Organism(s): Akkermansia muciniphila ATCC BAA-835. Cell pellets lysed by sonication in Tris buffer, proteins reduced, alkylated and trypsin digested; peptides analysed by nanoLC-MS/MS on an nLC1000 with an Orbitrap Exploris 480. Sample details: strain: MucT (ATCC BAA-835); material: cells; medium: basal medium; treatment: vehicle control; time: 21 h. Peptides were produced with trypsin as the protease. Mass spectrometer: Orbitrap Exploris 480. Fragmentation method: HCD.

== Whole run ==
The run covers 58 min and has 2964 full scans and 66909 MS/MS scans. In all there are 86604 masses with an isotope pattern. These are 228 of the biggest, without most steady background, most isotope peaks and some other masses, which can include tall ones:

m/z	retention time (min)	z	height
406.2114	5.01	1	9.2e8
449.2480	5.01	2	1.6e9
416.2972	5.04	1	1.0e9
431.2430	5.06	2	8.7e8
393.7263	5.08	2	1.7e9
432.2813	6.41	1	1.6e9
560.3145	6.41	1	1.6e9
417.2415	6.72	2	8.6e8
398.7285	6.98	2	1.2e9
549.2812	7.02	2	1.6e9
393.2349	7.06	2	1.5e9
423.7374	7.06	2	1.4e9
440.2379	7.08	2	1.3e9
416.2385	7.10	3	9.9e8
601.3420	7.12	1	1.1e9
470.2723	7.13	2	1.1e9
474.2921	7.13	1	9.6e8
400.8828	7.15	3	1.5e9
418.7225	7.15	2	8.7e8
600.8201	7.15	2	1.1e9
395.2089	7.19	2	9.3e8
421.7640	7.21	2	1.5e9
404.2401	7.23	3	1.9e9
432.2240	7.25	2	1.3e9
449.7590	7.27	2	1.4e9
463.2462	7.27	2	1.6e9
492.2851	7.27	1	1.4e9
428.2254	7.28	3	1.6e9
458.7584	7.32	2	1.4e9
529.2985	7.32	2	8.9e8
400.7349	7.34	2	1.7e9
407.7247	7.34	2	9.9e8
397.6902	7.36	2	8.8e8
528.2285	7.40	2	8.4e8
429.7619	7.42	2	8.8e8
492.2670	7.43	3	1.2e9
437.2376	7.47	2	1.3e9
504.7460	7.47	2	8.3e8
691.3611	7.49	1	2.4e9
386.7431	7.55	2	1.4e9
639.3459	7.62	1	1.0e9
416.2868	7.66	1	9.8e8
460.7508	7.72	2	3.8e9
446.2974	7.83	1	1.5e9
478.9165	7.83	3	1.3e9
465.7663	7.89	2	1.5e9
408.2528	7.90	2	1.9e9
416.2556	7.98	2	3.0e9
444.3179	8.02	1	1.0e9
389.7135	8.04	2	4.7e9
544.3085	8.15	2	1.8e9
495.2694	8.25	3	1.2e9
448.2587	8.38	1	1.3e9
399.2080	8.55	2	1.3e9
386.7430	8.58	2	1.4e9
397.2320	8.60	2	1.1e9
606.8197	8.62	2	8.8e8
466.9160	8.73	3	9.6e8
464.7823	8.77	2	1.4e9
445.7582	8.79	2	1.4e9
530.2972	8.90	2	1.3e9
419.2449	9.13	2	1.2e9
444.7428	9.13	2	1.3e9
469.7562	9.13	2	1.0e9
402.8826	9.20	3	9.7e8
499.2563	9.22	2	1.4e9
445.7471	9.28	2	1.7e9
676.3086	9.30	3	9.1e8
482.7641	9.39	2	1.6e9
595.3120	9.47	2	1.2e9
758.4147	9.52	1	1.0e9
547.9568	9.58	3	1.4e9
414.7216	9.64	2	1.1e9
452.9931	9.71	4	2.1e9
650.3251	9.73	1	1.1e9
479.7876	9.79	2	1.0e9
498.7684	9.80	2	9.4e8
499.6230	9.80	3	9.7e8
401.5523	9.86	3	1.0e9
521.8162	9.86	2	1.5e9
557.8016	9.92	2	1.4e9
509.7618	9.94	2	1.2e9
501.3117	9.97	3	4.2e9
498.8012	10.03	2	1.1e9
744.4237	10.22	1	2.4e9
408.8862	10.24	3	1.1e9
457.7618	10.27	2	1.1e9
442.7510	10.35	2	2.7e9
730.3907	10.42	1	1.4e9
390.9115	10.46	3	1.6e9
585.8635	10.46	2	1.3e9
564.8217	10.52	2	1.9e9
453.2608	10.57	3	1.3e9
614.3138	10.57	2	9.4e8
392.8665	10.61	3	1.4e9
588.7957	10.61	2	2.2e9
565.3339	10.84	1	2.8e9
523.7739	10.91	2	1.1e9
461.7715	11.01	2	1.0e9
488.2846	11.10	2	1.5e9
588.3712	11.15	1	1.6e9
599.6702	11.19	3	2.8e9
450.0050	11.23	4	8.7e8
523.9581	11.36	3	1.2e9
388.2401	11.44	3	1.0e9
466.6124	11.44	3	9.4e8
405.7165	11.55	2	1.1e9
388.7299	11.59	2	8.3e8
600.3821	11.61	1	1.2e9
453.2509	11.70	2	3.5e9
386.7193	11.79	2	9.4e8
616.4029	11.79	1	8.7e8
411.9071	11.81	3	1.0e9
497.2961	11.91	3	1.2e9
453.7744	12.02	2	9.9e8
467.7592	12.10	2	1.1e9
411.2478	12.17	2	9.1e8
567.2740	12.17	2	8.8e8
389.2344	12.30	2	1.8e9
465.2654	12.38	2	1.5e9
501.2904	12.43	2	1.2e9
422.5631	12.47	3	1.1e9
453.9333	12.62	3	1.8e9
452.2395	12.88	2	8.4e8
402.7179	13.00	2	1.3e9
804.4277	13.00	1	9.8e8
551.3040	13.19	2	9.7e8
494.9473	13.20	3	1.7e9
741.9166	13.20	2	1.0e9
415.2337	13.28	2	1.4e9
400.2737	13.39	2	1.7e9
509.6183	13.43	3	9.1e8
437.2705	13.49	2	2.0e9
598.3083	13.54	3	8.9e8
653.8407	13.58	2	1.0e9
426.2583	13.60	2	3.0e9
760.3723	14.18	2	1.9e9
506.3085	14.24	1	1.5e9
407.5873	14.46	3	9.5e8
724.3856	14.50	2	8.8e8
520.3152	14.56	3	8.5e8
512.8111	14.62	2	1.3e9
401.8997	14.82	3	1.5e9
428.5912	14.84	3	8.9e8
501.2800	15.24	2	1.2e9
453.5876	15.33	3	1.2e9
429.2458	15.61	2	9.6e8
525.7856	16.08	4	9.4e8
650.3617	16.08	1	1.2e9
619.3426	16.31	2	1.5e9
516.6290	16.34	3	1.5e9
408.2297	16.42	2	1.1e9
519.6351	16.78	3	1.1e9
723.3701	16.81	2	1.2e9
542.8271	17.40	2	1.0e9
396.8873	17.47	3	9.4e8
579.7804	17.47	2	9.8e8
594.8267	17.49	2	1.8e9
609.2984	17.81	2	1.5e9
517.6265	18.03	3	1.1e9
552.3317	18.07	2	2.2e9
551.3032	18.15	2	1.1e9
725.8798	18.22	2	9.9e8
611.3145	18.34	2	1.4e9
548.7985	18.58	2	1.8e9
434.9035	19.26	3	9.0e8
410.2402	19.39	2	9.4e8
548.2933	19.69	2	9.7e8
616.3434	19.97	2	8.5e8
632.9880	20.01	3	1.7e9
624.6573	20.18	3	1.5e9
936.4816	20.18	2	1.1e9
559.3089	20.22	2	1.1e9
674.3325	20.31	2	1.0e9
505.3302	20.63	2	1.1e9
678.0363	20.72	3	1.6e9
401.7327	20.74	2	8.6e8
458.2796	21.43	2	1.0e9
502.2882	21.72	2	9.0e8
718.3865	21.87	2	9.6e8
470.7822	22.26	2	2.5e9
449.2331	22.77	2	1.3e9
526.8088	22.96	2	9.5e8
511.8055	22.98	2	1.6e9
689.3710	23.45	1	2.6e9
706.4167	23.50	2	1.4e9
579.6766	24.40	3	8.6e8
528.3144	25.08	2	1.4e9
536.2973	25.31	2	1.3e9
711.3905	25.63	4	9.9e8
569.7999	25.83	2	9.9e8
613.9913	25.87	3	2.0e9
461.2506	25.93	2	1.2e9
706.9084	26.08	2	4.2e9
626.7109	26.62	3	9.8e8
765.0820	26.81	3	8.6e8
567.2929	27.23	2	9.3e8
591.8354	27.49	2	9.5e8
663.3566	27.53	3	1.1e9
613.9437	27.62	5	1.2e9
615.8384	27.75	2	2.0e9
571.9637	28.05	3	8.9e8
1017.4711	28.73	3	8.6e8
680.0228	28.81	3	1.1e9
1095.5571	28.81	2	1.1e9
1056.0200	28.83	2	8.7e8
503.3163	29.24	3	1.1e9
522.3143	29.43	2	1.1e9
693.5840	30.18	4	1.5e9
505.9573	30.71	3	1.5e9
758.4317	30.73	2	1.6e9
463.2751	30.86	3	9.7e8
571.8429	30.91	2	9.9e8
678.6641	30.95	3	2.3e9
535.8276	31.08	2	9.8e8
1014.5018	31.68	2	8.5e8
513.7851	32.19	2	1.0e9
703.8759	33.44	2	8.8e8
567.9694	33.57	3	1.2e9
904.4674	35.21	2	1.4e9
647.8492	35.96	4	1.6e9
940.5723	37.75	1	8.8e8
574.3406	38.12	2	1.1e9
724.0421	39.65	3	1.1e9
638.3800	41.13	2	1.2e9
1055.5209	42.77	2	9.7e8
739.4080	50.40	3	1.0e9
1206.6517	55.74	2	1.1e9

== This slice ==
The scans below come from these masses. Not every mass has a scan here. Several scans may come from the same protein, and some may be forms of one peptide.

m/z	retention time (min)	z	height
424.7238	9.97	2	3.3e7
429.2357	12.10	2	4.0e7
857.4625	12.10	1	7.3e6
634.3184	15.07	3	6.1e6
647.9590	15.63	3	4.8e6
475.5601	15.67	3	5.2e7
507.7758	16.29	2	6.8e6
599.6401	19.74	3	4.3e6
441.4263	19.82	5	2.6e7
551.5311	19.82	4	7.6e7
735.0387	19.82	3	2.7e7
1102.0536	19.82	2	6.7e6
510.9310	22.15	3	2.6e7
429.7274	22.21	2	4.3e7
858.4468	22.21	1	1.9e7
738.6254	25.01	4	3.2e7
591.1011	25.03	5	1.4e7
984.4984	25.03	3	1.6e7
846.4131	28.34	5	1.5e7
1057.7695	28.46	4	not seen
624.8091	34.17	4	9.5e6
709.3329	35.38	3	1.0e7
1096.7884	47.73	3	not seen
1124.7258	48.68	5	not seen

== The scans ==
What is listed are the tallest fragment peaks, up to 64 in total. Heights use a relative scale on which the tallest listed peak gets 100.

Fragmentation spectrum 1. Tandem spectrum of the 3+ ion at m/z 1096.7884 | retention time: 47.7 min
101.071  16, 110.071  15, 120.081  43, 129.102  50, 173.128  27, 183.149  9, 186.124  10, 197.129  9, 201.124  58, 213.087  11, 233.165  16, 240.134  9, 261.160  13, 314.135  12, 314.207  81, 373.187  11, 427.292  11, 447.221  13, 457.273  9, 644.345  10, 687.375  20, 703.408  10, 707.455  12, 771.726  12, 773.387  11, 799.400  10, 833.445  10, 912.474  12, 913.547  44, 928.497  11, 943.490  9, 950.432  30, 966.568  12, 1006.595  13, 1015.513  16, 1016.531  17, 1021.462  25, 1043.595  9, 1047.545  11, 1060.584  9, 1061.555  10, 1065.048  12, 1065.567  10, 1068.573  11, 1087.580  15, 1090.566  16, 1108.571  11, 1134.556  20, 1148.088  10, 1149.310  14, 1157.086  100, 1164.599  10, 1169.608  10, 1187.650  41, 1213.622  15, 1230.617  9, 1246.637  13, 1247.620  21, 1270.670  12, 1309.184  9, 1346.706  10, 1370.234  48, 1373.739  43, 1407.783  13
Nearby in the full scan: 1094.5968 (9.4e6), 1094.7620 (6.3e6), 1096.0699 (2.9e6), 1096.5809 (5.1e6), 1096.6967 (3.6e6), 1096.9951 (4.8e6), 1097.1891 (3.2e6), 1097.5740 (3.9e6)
Putative IDs: none found

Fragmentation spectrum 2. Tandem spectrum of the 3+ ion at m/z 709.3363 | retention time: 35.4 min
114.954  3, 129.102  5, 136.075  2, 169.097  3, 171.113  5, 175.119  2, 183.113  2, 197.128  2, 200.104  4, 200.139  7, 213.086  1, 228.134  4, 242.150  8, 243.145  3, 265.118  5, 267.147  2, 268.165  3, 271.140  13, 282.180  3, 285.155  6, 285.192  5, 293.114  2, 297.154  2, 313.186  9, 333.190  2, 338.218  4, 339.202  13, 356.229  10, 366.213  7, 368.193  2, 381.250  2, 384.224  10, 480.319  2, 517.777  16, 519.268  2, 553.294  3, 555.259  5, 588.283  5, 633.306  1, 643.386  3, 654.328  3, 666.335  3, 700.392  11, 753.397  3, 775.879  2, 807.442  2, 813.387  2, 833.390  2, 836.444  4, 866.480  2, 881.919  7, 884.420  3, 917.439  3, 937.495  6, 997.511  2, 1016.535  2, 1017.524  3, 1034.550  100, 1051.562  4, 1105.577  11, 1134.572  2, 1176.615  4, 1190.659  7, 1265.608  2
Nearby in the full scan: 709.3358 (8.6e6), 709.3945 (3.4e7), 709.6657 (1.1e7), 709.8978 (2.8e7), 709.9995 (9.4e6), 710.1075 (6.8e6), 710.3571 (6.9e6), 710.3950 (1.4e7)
Putative IDs: {"EYAPDWVMHLAAESHVDR": "fairly high, 90%"}
Peaks accounted for: imm(Y) 136.075; y(1) 175.119; a(2) 265.118; b(2) 293.114; y(15)^3 588.283; y(11)^2 633.306; y(13)^2 775.879; y(7) 813.387; y(14)^2 833.390; y(15)^2 881.919; y(8) 884.420; y(16)^2 917.439; y(9) 997.511; y(10) 1134.572; y(11) 1265.608
Probably mixed in: LGAAAPTGLFWGTR (2+, m/z 709.39): b(2) 171.113; b(3) 242.150; b(4) 313.186; y(3) 333.190; b(5) 384.224; y(4) 519.268; y(5) 666.335; y(7) 836.444; y(8) 937.495; y(10) 1105.577; y(11) 1176.615

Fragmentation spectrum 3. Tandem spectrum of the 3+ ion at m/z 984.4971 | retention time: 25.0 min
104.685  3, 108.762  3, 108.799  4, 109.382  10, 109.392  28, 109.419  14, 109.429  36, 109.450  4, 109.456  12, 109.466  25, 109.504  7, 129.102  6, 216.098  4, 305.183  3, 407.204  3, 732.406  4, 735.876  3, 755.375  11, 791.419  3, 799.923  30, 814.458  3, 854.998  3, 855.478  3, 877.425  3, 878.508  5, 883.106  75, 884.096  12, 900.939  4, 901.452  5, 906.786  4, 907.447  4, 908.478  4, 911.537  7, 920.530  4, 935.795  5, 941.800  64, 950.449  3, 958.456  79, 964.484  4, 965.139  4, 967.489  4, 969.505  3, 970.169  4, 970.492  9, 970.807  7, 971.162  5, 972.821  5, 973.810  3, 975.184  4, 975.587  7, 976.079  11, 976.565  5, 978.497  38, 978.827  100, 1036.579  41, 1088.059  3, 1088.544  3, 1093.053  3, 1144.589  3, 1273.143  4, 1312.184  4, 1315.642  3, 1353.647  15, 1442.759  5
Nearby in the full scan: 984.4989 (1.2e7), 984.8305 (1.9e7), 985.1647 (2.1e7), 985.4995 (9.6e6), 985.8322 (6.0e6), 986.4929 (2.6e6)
Putative IDs: {"SYREQISFVQDRPGHDLRYAIDASK": "fairly high, 90%"}
Peaks accounted for: y(1)-18 129.102; y(3) 305.183; b(3) 407.204; b(12)^2 755.375; y(14)-17^2 791.419; y(14)^2 799.923; b(15)^2 900.939; b(16)^2 958.456; precursor-18^3 978.497; precursor-17^3 978.827; y(9) 1036.579; y(19)^2 1088.059; b(18)^2 1093.053; y(20)^2 1144.589; y(22)^2 1273.143; b(22)-17^2 1315.642; b(11) 1353.647; y(13) 1442.759

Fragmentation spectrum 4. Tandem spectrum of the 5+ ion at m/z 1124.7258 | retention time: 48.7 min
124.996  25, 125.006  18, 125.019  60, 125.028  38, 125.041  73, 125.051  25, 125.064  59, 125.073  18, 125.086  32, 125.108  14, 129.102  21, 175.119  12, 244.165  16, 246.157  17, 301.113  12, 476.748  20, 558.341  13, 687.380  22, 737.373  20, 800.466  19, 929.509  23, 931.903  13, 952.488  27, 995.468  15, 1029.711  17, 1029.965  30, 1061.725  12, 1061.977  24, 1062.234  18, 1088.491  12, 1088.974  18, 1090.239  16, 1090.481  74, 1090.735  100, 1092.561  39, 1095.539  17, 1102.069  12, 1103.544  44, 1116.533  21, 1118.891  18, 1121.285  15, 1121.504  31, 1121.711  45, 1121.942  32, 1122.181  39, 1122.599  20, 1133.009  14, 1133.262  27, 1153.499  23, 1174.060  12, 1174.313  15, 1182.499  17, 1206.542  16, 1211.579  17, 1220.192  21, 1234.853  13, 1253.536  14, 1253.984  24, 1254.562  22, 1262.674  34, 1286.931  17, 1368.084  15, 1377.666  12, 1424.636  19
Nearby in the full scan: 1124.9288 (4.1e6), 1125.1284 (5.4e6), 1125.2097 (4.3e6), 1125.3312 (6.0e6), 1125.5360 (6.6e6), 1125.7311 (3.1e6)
Putative IDs: unknown

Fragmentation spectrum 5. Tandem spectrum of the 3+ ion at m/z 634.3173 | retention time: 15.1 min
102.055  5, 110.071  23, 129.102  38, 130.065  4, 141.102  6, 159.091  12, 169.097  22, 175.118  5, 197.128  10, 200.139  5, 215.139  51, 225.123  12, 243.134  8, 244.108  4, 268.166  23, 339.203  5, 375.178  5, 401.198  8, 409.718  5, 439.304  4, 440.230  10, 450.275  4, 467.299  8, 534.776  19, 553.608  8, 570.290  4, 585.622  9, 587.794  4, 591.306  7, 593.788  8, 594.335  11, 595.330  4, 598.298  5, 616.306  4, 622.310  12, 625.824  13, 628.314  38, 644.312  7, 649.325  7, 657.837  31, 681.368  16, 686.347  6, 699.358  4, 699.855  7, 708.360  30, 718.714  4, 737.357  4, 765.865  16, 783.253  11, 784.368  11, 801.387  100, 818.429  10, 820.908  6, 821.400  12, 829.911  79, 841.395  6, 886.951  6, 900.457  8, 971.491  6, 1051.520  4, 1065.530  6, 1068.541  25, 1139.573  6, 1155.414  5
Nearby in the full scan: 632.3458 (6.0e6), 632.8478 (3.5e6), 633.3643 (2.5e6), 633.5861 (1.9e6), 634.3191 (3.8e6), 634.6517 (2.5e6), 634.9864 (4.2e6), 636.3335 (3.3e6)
Putative IDs: {"ELGWTPRQDHSSGFRK": "high, 99%"}
Peaks accounted for: a(1) 102.055; imm(H) 110.071; y(1)-18 129.102; imm(W) 159.091; a(2) 215.139; b(2)-18 225.123; b(2) 243.134; internal GW 244.108; y(7)^2 409.718; y(14)^3 553.608; y(15)^3 591.306; y(5) 594.335; precursor-18^3 628.314; y(11)-17^2 649.325; y(11)^2 657.837; y(6) 681.368; y(12)-18^2 699.358; y(12)^2 708.360; y(7) 818.429; y(14)-18^2 820.908; y(14)-17^2 821.400; y(14)^2 829.911

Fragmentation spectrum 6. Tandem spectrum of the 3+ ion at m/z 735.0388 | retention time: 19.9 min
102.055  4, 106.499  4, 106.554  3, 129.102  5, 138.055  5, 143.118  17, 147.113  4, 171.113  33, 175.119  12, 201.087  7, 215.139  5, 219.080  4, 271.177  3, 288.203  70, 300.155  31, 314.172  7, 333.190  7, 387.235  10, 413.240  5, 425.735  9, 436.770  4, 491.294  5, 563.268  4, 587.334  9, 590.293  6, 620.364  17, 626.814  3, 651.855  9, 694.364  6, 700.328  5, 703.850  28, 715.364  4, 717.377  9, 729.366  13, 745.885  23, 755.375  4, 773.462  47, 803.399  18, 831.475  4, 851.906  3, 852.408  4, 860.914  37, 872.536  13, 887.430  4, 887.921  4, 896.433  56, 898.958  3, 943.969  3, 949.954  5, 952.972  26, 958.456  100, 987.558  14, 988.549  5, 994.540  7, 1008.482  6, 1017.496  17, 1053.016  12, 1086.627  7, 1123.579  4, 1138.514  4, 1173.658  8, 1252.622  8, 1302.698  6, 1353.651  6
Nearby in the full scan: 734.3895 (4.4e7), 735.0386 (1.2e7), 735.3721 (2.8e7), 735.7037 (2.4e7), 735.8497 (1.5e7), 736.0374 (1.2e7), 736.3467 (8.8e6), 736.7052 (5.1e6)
Compared with scan 3, the neutral mass is about 748.37 Da lighter. Recurring here: scan 3's b(11), b(12)^2 and b(16)^2. Shifted by that mass, divided by the ion's charge: that scan's y(9) to 288.203 (y(2) here), y(14)^2 to 425.735 (y(7)^2 here), y(22)^2 to 898.958 (y(15)^2 here).
Putative IDs: {"SYREQISFVQDRPGHDLR": "fairly high, 90%"}
Peaks accounted for: imm(E) 102.055; y(1) 175.119; y(2)-17 271.177; y(2) 288.203; y(7)^2 425.735; y(6) 694.364; precursor-17^3 729.366; b(12)^2 755.375; y(15)^2 898.958; b(16)^2 958.456; b(11) 1353.651
Probably mixed in: VAELADDGMESVDVPGKKTSR (3+, m/z 735.37): b(2) 171.113; b(3) 300.155; b(4) 413.240; y(4) 491.294; y(7) 773.462; y(8) 872.536; y(9) 987.558; y(10) 1086.627; y(11) 1173.658; y(12) 1302.698

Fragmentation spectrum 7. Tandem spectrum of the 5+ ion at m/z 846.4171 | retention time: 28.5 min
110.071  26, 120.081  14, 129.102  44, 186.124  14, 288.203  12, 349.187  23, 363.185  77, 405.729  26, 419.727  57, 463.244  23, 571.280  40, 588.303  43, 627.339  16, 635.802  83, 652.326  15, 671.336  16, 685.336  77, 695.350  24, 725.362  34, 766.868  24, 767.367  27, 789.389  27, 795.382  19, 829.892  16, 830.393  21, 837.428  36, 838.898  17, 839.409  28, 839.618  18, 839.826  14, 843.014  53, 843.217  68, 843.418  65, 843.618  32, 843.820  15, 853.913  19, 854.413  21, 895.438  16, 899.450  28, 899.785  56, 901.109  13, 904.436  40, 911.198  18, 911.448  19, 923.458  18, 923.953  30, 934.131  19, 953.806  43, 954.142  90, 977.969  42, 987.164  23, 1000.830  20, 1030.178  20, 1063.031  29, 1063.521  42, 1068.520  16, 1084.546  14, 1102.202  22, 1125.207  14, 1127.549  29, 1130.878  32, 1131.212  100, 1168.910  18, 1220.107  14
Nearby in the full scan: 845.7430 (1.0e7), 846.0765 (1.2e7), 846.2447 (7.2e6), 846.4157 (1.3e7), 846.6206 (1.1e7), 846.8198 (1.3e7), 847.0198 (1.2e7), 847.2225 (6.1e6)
Putative IDs: {"FRFHHISTDEVYGSLGKEGLFTESTPYRPHSPYSASK": "high, 99%"}
Peaks accounted for: imm(H) 110.071; imm(F) 120.081; y(1)-18 129.102; internal GK 186.124; b(5)^2 363.185; b(6)^2 419.727; b(7)^2 463.244; b(9)^2 571.280; b(4) 588.303; b(10)^2 635.802; y(6) 652.326; b(11)^2 685.336; y(12)^2 695.350; b(5) 725.362; b(12)^2 766.868; b(12)^2+i 767.367; y(14)^2 789.389; b(13)^2 795.382; b(14)-18^2 829.892; b(14)-18^2+i 830.393; b(14)^2 838.898; precursor-17^5 843.014; precursor-17^5+i 843.217; precursor-17^5+2i 843.418; precursor-17^5+3i 843.618; y(15)^2 853.913; y(15)^2+i 854.413; b(15)^2 895.438; y(25)^3 899.450; y(25)^3+i 899.785; y(16)^2 904.436; b(16)^2 923.953; y(26)^3 953.806; y(26)^3+i 954.142; y(17)^2 977.969; y(19)^2 1063.031; y(20)^2 1127.549; y(31)^3 1130.878; y(31)^3+i 1131.212; y(22)^2 1220.107

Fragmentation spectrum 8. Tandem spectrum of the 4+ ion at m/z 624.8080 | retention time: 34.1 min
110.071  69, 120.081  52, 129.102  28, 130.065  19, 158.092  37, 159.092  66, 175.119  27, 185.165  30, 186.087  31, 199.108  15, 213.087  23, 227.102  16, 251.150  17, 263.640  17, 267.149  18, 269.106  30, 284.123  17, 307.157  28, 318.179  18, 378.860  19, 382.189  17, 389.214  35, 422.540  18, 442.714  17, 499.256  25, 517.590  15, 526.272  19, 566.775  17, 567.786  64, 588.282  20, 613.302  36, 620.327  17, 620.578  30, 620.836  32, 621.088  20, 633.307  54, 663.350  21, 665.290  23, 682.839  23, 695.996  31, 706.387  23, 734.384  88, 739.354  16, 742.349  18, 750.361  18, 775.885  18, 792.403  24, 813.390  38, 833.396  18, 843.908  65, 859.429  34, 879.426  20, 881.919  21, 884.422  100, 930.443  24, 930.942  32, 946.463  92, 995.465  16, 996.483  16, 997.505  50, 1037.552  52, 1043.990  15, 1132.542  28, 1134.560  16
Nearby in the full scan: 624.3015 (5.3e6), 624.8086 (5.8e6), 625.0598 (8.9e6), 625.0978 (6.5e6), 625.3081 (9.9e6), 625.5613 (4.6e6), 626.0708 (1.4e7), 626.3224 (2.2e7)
Against scan 2, the neutral mass is about 370.22 Da heavier. Recurring here: scan 2's y(8), y(9), y(10), y(11)^2, y(13)^2, y(14)^2, y(15)^2 and y(15)^3.
Putative IDs: {"TLREYAPDWVMHLAAESHVDR": "high, 99%"}
Peaks accounted for: imm(H) 110.071; y(1)-17 158.092; imm(W) 159.092; y(1) 175.119; internal PD 213.087; internal HL 251.150; y(4)^2 263.640; internal MH 269.106; internal APD 284.123; y(5)^2 307.157; y(10)^3 378.860; internal MHL 382.189; y(3) 389.214; y(11)^3 422.540; y(8)^2 442.714; y(9)^2 499.256; y(13)^3 517.590; y(4) 526.272; b(9)^2 566.775; y(10)^2 567.786; y(15)^3 588.282; y(5) 613.302; y(11)^2 633.307; b(5) 663.350; y(12)^2 682.839; a(6) 706.387; b(6) 734.384; y(6) 742.349; b(12)^2 750.361; y(13)^2 775.885; y(7) 813.390; y(14)^2 833.396; y(15)^2 881.919; y(8) 884.422; b(8) 946.463; y(9) 997.505; b(9) 1132.542; y(10) 1134.560

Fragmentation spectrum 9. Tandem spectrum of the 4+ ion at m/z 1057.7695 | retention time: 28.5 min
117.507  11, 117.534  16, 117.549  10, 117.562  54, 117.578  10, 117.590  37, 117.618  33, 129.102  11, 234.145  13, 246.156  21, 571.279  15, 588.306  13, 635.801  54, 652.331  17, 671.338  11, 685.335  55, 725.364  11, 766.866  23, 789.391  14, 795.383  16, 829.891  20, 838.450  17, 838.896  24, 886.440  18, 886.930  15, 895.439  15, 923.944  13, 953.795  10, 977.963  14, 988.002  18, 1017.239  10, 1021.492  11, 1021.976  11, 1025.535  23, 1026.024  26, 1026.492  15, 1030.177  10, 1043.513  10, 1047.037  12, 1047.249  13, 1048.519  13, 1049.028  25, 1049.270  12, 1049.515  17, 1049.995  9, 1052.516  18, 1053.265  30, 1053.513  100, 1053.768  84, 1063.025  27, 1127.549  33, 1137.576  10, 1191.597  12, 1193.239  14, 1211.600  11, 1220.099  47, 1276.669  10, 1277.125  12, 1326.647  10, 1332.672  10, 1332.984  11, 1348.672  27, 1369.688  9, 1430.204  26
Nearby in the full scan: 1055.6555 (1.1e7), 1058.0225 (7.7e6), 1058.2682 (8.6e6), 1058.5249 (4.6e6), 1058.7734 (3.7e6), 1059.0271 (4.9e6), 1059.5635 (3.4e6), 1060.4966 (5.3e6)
Same neutral mass as scan 7, in a different charge state and at about the same time. The peaks in common include that scan's b(16)^2, y(6), y(14)^2, y(17)^2, y(19)^2, y(20)^2, y(22)^2 and y(26)^3.
Putative IDs: {"FRFHHISTDEVYGSLGKEGLFTESTPYRPHSPYSASK": "fairly high, 90%"}
Peaks accounted for: y(2)^2 117.578; y(1)-18 129.102; y(2) 234.145; b(9)^2 571.279; b(4) 588.306; b(10)^2 635.801; y(6) 652.331; b(11)^2 685.335; b(5) 725.364; b(12)^2 766.866; y(14)^2 789.391; b(13)^2 795.383; b(14)-18^2 829.891; b(6) 838.450; b(14)^2 838.896; b(15)-18^2 886.440; b(15)-17^2 886.930; b(15)^2 895.439; b(16)^2 923.944; y(26)^3 953.795; y(17)^2 977.963; b(17)^2 988.002; b(18)-18^2 1043.513; b(18)^2 1052.516; precursor-18^4 1053.265; precursor-17^4 1053.513; precursor-17^4+i 1053.768; y(19)^2 1063.025; y(20)^2 1127.549; b(20)^2 1137.576; y(21)^2 1191.597; y(22)-17^2 1211.600; y(22)^2 1220.099; y(25)^2 1348.672; b(11) 1369.688; y(26)^2 1430.204

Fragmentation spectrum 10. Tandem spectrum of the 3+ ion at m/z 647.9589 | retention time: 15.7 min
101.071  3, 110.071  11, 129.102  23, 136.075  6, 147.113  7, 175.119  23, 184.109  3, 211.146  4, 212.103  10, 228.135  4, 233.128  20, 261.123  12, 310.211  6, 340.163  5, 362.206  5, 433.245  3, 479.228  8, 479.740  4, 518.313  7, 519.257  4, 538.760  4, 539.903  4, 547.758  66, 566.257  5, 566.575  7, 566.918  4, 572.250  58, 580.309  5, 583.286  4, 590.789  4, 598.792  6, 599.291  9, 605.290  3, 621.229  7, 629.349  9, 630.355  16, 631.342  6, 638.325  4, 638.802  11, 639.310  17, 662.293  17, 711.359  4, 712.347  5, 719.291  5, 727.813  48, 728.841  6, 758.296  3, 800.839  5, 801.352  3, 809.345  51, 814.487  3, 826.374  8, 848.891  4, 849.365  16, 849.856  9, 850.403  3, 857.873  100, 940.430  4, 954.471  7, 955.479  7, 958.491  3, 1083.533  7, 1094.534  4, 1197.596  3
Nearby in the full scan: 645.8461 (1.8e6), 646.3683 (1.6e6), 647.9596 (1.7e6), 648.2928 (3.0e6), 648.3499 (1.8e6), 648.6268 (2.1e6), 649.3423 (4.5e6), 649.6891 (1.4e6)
Putative IDs: unidentified

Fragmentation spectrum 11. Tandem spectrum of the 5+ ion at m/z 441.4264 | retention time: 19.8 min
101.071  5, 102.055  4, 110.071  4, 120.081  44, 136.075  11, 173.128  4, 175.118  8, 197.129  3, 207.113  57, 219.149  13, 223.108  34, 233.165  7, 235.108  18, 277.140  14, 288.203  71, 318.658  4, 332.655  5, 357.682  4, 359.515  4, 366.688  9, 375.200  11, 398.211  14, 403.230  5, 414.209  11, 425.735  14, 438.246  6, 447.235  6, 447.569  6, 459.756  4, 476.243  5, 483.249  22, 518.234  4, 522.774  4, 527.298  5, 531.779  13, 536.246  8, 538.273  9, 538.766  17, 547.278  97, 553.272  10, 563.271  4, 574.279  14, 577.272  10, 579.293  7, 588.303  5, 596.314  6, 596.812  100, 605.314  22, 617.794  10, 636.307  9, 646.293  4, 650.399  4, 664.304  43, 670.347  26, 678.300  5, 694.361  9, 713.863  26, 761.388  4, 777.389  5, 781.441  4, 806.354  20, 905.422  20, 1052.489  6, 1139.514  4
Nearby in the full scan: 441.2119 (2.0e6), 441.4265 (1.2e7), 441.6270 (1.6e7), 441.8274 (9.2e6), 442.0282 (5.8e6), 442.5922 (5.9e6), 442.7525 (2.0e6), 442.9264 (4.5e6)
The same neutral mass as scan 6, in a different charge state and at about the same time. Recurring here: that scan's y(1), y(2), y(6) and y(7)^2.
Putative IDs: {"SYREQISFVQDRPGHDLR": "high, 99%"}
Peaks accounted for: imm(Q) 101.071; imm(E) 102.055; imm(H) 110.071; imm(F) 120.081; imm(Y) 136.075; y(1) 175.118; internal SF-28 207.113; a(2) 223.108; internal SF 235.108; y(2) 288.203; b(5)^2 332.655; internal FVQ 375.200; y(10)^3 398.211; y(3) 403.230; internal REQ 414.209; y(7)^2 425.735; y(11)^3 447.235; y(11)^3+i 447.569; y(12)^3 476.243; y(8)^2 483.249; b(4)-18 518.234; b(4) 536.246; y(9)-18^2 538.273; y(9)-17^2 538.766; y(9)^2 547.278; internal YREQ 577.272; y(10)-17^2 588.303; y(10)^2 596.812; a(5) 636.307; b(5)-18 646.293; b(5) 664.304; y(11)^2 670.347; y(6) 694.361; y(12)^2 713.863; b(6) 777.389

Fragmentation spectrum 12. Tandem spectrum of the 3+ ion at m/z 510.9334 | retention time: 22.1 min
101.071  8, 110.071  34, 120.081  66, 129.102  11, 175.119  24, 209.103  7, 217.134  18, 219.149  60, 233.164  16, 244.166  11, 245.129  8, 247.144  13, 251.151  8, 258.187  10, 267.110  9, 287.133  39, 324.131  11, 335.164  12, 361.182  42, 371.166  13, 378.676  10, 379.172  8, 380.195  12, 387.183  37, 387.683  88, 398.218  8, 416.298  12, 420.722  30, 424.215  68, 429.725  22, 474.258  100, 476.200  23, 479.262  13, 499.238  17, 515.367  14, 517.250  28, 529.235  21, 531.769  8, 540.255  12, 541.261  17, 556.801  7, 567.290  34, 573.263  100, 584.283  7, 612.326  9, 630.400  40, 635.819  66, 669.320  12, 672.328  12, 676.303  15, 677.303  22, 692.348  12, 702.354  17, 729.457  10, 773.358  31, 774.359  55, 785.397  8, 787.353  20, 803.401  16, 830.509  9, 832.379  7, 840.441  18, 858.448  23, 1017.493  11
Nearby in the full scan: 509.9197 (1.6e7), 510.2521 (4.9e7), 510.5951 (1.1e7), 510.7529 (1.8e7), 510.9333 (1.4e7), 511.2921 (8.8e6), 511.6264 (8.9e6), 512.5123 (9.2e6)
Putative IDs: {"FLHADVRDASLMR": "high, 98%"}
Peaks accounted for: imm(H) 110.071; imm(F) 120.081; y(1) 175.119; a(2) 233.164; y(4)-17^2 245.129; internal HAD 324.131; b(3) 398.218; y(11)^3 424.215; y(8)^2 474.258; y(9)^2 531.769; y(10)^2 567.290; b(5) 584.283; y(11)^2 635.819
Probably mixed in: EHIHILDVPDGER (3+, m/z 510.60): b(2) 267.110; y(3) 361.182; b(3) 380.195; b(4) 517.250; y(5) 573.263; y(6) 672.328; y(7) 787.353; b(7) 858.448

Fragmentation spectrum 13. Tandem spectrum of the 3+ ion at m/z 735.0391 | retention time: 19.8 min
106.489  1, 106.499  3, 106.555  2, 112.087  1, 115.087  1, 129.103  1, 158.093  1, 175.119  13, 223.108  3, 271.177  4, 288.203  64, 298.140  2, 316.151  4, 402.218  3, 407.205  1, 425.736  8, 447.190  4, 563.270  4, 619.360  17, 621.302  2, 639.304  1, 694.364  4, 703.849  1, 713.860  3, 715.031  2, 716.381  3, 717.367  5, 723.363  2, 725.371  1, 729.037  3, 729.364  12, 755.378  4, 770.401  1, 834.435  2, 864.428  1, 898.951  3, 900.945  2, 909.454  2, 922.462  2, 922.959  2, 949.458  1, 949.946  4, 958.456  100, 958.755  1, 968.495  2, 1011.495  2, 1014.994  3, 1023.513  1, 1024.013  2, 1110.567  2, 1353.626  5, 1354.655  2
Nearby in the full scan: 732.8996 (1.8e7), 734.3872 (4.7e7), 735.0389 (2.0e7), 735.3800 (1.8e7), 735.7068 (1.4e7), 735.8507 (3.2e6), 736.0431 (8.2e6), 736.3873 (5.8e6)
Same neutral mass as scan 11, in a different charge state and at about the same time. Recurring here: that scan's y(1), y(2), y(6), y(7)^2 and y(12)^2.
Putative IDs: {"SYREQISFVQDRPGHDLR": "high, 99%"}
Peaks accounted for: imm(R-17) 112.087; y(1)-17 158.093; y(1) 175.119; a(2) 223.108; y(2)-17 271.177; y(2) 288.203; b(3) 407.205; y(7)^2 425.736; y(6) 694.364; y(12)^2 713.860; precursor-18^3 729.037; precursor-17^3 729.364; b(12)^2 755.378; y(13)^2 770.401; y(14)^2 834.435; b(7) 864.428; y(15)^2 898.951; b(15)^2 900.945; b(16)-18^2 949.458; b(16)-17^2 949.946; b(16)^2 958.456; y(16)-17^2 968.495; b(8) 1011.495; b(17)^2 1014.994; b(9) 1110.567; b(11) 1353.626

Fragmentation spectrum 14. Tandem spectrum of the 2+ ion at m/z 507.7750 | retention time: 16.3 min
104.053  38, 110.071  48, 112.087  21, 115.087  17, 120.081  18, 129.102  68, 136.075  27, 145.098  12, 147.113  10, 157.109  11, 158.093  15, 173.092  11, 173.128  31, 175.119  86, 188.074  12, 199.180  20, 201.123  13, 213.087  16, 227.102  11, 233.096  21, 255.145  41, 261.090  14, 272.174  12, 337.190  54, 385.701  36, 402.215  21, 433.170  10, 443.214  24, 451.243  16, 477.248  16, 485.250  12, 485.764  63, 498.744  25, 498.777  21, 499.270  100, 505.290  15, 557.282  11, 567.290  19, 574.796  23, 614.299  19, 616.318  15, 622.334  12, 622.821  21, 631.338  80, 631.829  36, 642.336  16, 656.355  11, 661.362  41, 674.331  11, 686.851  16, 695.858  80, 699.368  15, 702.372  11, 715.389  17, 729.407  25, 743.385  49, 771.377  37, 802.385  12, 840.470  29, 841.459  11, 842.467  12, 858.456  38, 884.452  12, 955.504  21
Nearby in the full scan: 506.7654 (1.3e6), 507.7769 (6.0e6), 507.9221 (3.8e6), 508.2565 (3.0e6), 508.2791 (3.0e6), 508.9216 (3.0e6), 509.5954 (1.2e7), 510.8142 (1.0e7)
Putative IDs: {"RELGWTPR": "fairly high, 90%"}
Peaks accounted for: imm(R-17) 112.087; y(1)-18 157.109; y(1)-17 158.093; y(1) 175.119; y(2)-17 255.145; y(2) 272.174; precursor-18^2 498.777; precursor-17^2 499.270; y(5) 616.318; b(5) 642.336; a(6) 715.389; y(6) 729.407; b(6) 743.385; y(7) 858.456

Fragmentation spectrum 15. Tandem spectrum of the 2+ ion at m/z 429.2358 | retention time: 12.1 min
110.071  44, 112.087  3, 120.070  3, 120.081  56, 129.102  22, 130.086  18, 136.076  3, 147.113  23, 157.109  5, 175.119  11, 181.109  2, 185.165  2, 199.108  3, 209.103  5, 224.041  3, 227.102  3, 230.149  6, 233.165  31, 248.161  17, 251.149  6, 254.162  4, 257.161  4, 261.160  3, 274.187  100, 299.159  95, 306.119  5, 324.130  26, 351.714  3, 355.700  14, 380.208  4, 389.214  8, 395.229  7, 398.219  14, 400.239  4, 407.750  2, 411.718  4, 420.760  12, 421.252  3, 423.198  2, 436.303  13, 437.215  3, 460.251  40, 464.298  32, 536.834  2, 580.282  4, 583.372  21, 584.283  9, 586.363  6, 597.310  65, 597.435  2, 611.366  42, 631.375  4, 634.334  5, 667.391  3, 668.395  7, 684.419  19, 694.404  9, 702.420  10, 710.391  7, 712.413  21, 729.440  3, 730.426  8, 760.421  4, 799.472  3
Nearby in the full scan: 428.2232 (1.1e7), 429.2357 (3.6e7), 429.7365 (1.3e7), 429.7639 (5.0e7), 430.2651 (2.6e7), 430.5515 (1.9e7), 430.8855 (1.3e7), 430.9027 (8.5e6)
Relative to scan 12, the neutral mass is about 673.32 Da lighter. Shared peaks include that scan's b(3), b(5) and y(1). Moved by the same mass, divided by the ion's charge: scan 12's y(11)^2 to 299.159 (y(5)^2 here).
Putative IDs: {"FLHADVR": "high, 99%"}
Peaks accounted for: imm(H) 110.071; imm(R-17) 112.087; imm(F) 120.081; y(1)-18 157.109; y(1) 175.119; internal HA-28 181.109; internal HA 209.103; a(2) 233.165; internal LH 251.149; y(2)-17 257.161; b(2) 261.160; y(2) 274.187; y(5)^2 299.159; internal HAD 324.130; y(6)^2 355.700; b(3)-18 380.208; y(3) 389.214; b(3) 398.219; internal HADV 423.198; internal LHAD 437.215; y(4) 460.251; y(5)-17 580.282; b(5) 584.283; y(5) 597.310; y(6) 710.391
Probably mixed in: RPPIFTK (2+, m/z 429.76): y(1) 147.113; y(2) 248.161; b(2) 254.162; y(3) 395.229; b(4) 464.298; b(5) 611.366; y(6) 702.420; b(6) 712.413

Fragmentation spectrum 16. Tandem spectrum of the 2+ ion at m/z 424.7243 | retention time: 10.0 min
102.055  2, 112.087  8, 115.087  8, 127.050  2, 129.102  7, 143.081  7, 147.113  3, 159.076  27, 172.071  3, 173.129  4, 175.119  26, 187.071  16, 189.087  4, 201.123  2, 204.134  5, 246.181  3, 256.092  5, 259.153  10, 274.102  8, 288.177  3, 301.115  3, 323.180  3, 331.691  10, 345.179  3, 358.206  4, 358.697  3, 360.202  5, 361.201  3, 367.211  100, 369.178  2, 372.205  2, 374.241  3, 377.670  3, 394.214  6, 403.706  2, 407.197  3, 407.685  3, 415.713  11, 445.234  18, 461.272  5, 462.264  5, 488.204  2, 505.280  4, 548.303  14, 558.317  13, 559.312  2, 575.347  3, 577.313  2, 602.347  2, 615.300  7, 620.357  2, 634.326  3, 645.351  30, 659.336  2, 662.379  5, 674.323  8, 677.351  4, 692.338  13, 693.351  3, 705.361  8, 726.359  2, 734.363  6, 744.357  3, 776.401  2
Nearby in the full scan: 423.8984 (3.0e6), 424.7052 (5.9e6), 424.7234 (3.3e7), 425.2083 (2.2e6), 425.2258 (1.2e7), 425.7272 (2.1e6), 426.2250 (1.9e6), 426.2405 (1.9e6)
Putative IDs: {"DASLMRR": "high, 99%"}
Peaks accounted for: imm(R-17) 112.087; a(2) 159.076; internal SL-28 173.129; y(1) 175.119; b(2) 187.071; internal SL 201.123; b(3)-18 256.092; b(3) 274.102; y(4)^2 288.177; y(5)-17^2 323.180; y(5)^2 331.691; y(6)-18^2 358.206; y(6)-17^2 358.697; y(6)^2 367.211; b(4)-18 369.178; precursor-18^2 415.713; y(3)-17 445.234; y(3) 462.264; y(4)-17 558.317; y(4) 575.347; y(5)-17 645.351; y(5) 662.379; b(6) 674.323

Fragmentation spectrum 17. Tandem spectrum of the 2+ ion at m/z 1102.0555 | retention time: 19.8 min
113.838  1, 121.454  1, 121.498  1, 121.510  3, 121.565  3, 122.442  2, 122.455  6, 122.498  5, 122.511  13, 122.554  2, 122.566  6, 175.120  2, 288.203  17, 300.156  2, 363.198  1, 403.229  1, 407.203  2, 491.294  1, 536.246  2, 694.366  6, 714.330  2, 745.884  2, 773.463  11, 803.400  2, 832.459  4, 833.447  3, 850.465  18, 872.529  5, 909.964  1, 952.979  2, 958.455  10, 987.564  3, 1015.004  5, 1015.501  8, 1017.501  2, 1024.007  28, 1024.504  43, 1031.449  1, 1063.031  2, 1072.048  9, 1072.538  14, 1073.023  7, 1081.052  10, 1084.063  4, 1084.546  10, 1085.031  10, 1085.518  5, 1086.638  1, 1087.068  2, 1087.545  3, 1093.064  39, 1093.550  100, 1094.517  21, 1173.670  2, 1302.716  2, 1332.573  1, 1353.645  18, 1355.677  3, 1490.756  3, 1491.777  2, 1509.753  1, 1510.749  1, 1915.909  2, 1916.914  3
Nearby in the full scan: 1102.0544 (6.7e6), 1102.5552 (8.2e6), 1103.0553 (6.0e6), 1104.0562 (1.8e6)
Same neutral mass as scan 11, at another charge and at about the same time. Recurring here: scan 11's b(4), y(1), y(2), y(3) and y(6).
Putative IDs: {"SYREQISFVQDRPGHDLR": "fairly high, 90%"}
Peaks accounted for: y(1) 175.120; y(2) 288.203; y(3) 403.229; b(3) 407.203; b(4) 536.246; y(6) 694.366; y(7)-18 832.459; y(7)-17 833.447; y(7) 850.465; b(16)^2 958.455; b(17)^2 1015.004; b(17)^2+i 1015.501; precursor-18^2 1093.064; y(9) 1093.550; b(11) 1353.645; b(12) 1509.753; b(12)+i 1510.749; b(16) 1915.909; b(16)+i 1916.914

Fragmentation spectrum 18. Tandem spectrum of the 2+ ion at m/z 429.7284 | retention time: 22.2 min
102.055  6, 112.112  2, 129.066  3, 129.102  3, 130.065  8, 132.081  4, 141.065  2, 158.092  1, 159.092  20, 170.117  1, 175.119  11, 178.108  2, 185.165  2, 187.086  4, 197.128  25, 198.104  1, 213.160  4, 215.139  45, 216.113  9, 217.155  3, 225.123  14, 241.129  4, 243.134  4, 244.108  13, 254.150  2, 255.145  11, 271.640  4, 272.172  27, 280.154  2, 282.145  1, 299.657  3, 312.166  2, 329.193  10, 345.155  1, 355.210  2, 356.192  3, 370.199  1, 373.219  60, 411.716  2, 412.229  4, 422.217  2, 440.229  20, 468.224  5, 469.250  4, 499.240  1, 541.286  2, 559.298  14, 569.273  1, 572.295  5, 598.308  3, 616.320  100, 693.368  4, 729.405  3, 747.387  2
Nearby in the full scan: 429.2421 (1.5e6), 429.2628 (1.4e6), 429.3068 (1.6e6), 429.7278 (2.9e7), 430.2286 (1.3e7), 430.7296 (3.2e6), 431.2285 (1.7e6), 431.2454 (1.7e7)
Relative to scan 14, the neutral mass is about 156.09 Da lighter. Shared peaks include scan 14's y(1), y(2), y(5) and y(6).
Putative IDs: {"ELGWTPR": "high, 99%"}
Peaks accounted for: a(1) 102.055; y(1)-17 158.092; imm(W) 159.092; y(1) 175.119; a(2) 215.139; internal GW-28 216.113; b(2)-18 225.123; b(2) 243.134; internal GW 244.108; y(2)-17 255.145; y(4)-17^2 271.640; y(2) 272.172; y(4)^2 280.154; b(3)-18 282.145; y(5)-18^2 299.657; internal GWT 345.155; y(3)-18 355.210; y(3)-17 356.192; y(3) 373.219; b(4)-18 468.224; y(4)-18 541.286; y(4) 559.298; b(5)-18 569.273; y(5)-18 598.308; y(5) 616.320; y(6) 729.405

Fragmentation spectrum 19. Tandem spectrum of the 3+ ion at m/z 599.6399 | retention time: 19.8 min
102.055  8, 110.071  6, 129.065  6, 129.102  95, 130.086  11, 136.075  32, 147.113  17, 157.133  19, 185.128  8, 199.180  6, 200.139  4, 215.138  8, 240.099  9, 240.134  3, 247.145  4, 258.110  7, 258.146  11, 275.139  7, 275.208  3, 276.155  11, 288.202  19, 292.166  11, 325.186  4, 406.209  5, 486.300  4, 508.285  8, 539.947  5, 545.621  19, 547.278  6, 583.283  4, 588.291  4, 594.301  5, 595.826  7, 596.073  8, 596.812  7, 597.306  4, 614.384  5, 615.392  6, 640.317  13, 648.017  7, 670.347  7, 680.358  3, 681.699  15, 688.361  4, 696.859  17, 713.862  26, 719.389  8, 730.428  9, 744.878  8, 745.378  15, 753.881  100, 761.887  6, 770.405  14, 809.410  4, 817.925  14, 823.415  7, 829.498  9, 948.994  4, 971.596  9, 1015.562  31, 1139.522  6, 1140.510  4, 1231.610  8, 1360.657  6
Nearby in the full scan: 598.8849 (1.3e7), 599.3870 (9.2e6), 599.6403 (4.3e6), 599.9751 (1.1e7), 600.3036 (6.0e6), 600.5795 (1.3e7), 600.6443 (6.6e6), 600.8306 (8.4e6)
Relative to scan 13, this peptide measures about 406.20 Da lighter. The peaks in common include that scan's y(2), y(12)^2 and y(13)^2.
Putative IDs: {"EQISFVQDRPGHDLR": "high, 99%"}
Peaks accounted for: a(1) 102.055; imm(H) 110.071; b(2)-18 240.099; b(2) 258.110; y(2) 288.202; y(9)^2 547.278; y(10)^2 596.812; y(5) 597.306; y(11)^2 670.347; y(12)^2 713.862; y(13)-17^2 761.887; y(13)^2 770.405

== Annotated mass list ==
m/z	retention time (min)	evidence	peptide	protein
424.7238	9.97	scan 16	DASLMRR	dTDP-glucose 4,6-dehydratase (B2UMA4)
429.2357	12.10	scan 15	FLHADVR	dTDP-glucose 4,6-dehydratase (B2UMA4)
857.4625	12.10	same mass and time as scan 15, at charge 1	FLHADVR	dTDP-glucose 4,6-dehydratase (B2UMA4)
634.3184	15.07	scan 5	ELGWTPRQDHSSGFRK	dTDP-glucose 4,6-dehydratase (B2UMA4)
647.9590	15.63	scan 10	unknown	-
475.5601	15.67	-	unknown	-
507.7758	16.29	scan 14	RELGWTPR	dTDP-glucose 4,6-dehydratase (B2UMA4)
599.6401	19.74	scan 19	EQISFVQDRPGHDLR	dTDP-glucose 4,6-dehydratase (B2UMA4)
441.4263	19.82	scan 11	SYREQISFVQDRPGHDLR	dTDP-glucose 4,6-dehydratase (B2UMA4)
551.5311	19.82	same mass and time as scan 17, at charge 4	SYREQISFVQDRPGHDLR	dTDP-glucose 4,6-dehydratase (B2UMA4)
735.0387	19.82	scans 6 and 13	SYREQISFVQDRPGHDLR	dTDP-glucose 4,6-dehydratase (B2UMA4)
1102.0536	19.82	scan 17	SYREQISFVQDRPGHDLR	dTDP-glucose 4,6-dehydratase (B2UMA4)
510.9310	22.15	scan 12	FLHADVRDASLMR	dTDP-glucose 4,6-dehydratase (B2UMA4)
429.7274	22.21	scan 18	ELGWTPR	dTDP-glucose 4,6-dehydratase (B2UMA4)
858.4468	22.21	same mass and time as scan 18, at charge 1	ELGWTPR	dTDP-glucose 4,6-dehydratase (B2UMA4)
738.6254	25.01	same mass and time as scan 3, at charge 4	SYREQISFVQDRPGHDLRYAIDASK	dTDP-glucose 4,6-dehydratase (B2UMA4)
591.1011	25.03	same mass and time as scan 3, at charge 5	SYREQISFVQDRPGHDLRYAIDASK	dTDP-glucose 4,6-dehydratase (B2UMA4)
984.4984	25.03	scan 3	SYREQISFVQDRPGHDLRYAIDASK	dTDP-glucose 4,6-dehydratase (B2UMA4)
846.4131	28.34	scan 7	FRFHHISTDEVYGSLGKEGLFTESTPYRPHSPYSASK	dTDP-glucose 4,6-dehydratase (B2UMA4)
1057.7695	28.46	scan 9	FRFHHISTDEVYGSLGKEGLFTESTPYRPHSPYSASK	dTDP-glucose 4,6-dehydratase (B2UMA4)
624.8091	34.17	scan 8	TLREYAPDWVMHLAAESHVDR	dTDP-glucose 4,6-dehydratase (B2UMA4)
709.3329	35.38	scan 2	EYAPDWVMHLAAESHVDR	dTDP-glucose 4,6-dehydratase (B2UMA4)
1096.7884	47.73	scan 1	unknown	-
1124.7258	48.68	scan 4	unknown	-

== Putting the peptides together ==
- Scans 2, 3, 5, 6, 7, 8, 9, 11, 12, 13, 14, 15, 16, 17, 18 and 19: 12 peptides of dTDP-glucose 4,6-dehydratase (Amuc_0209, B2UMA4). These scans cover residues 53-87, 125-161, 278-302 and 305-321 of its 350 residues.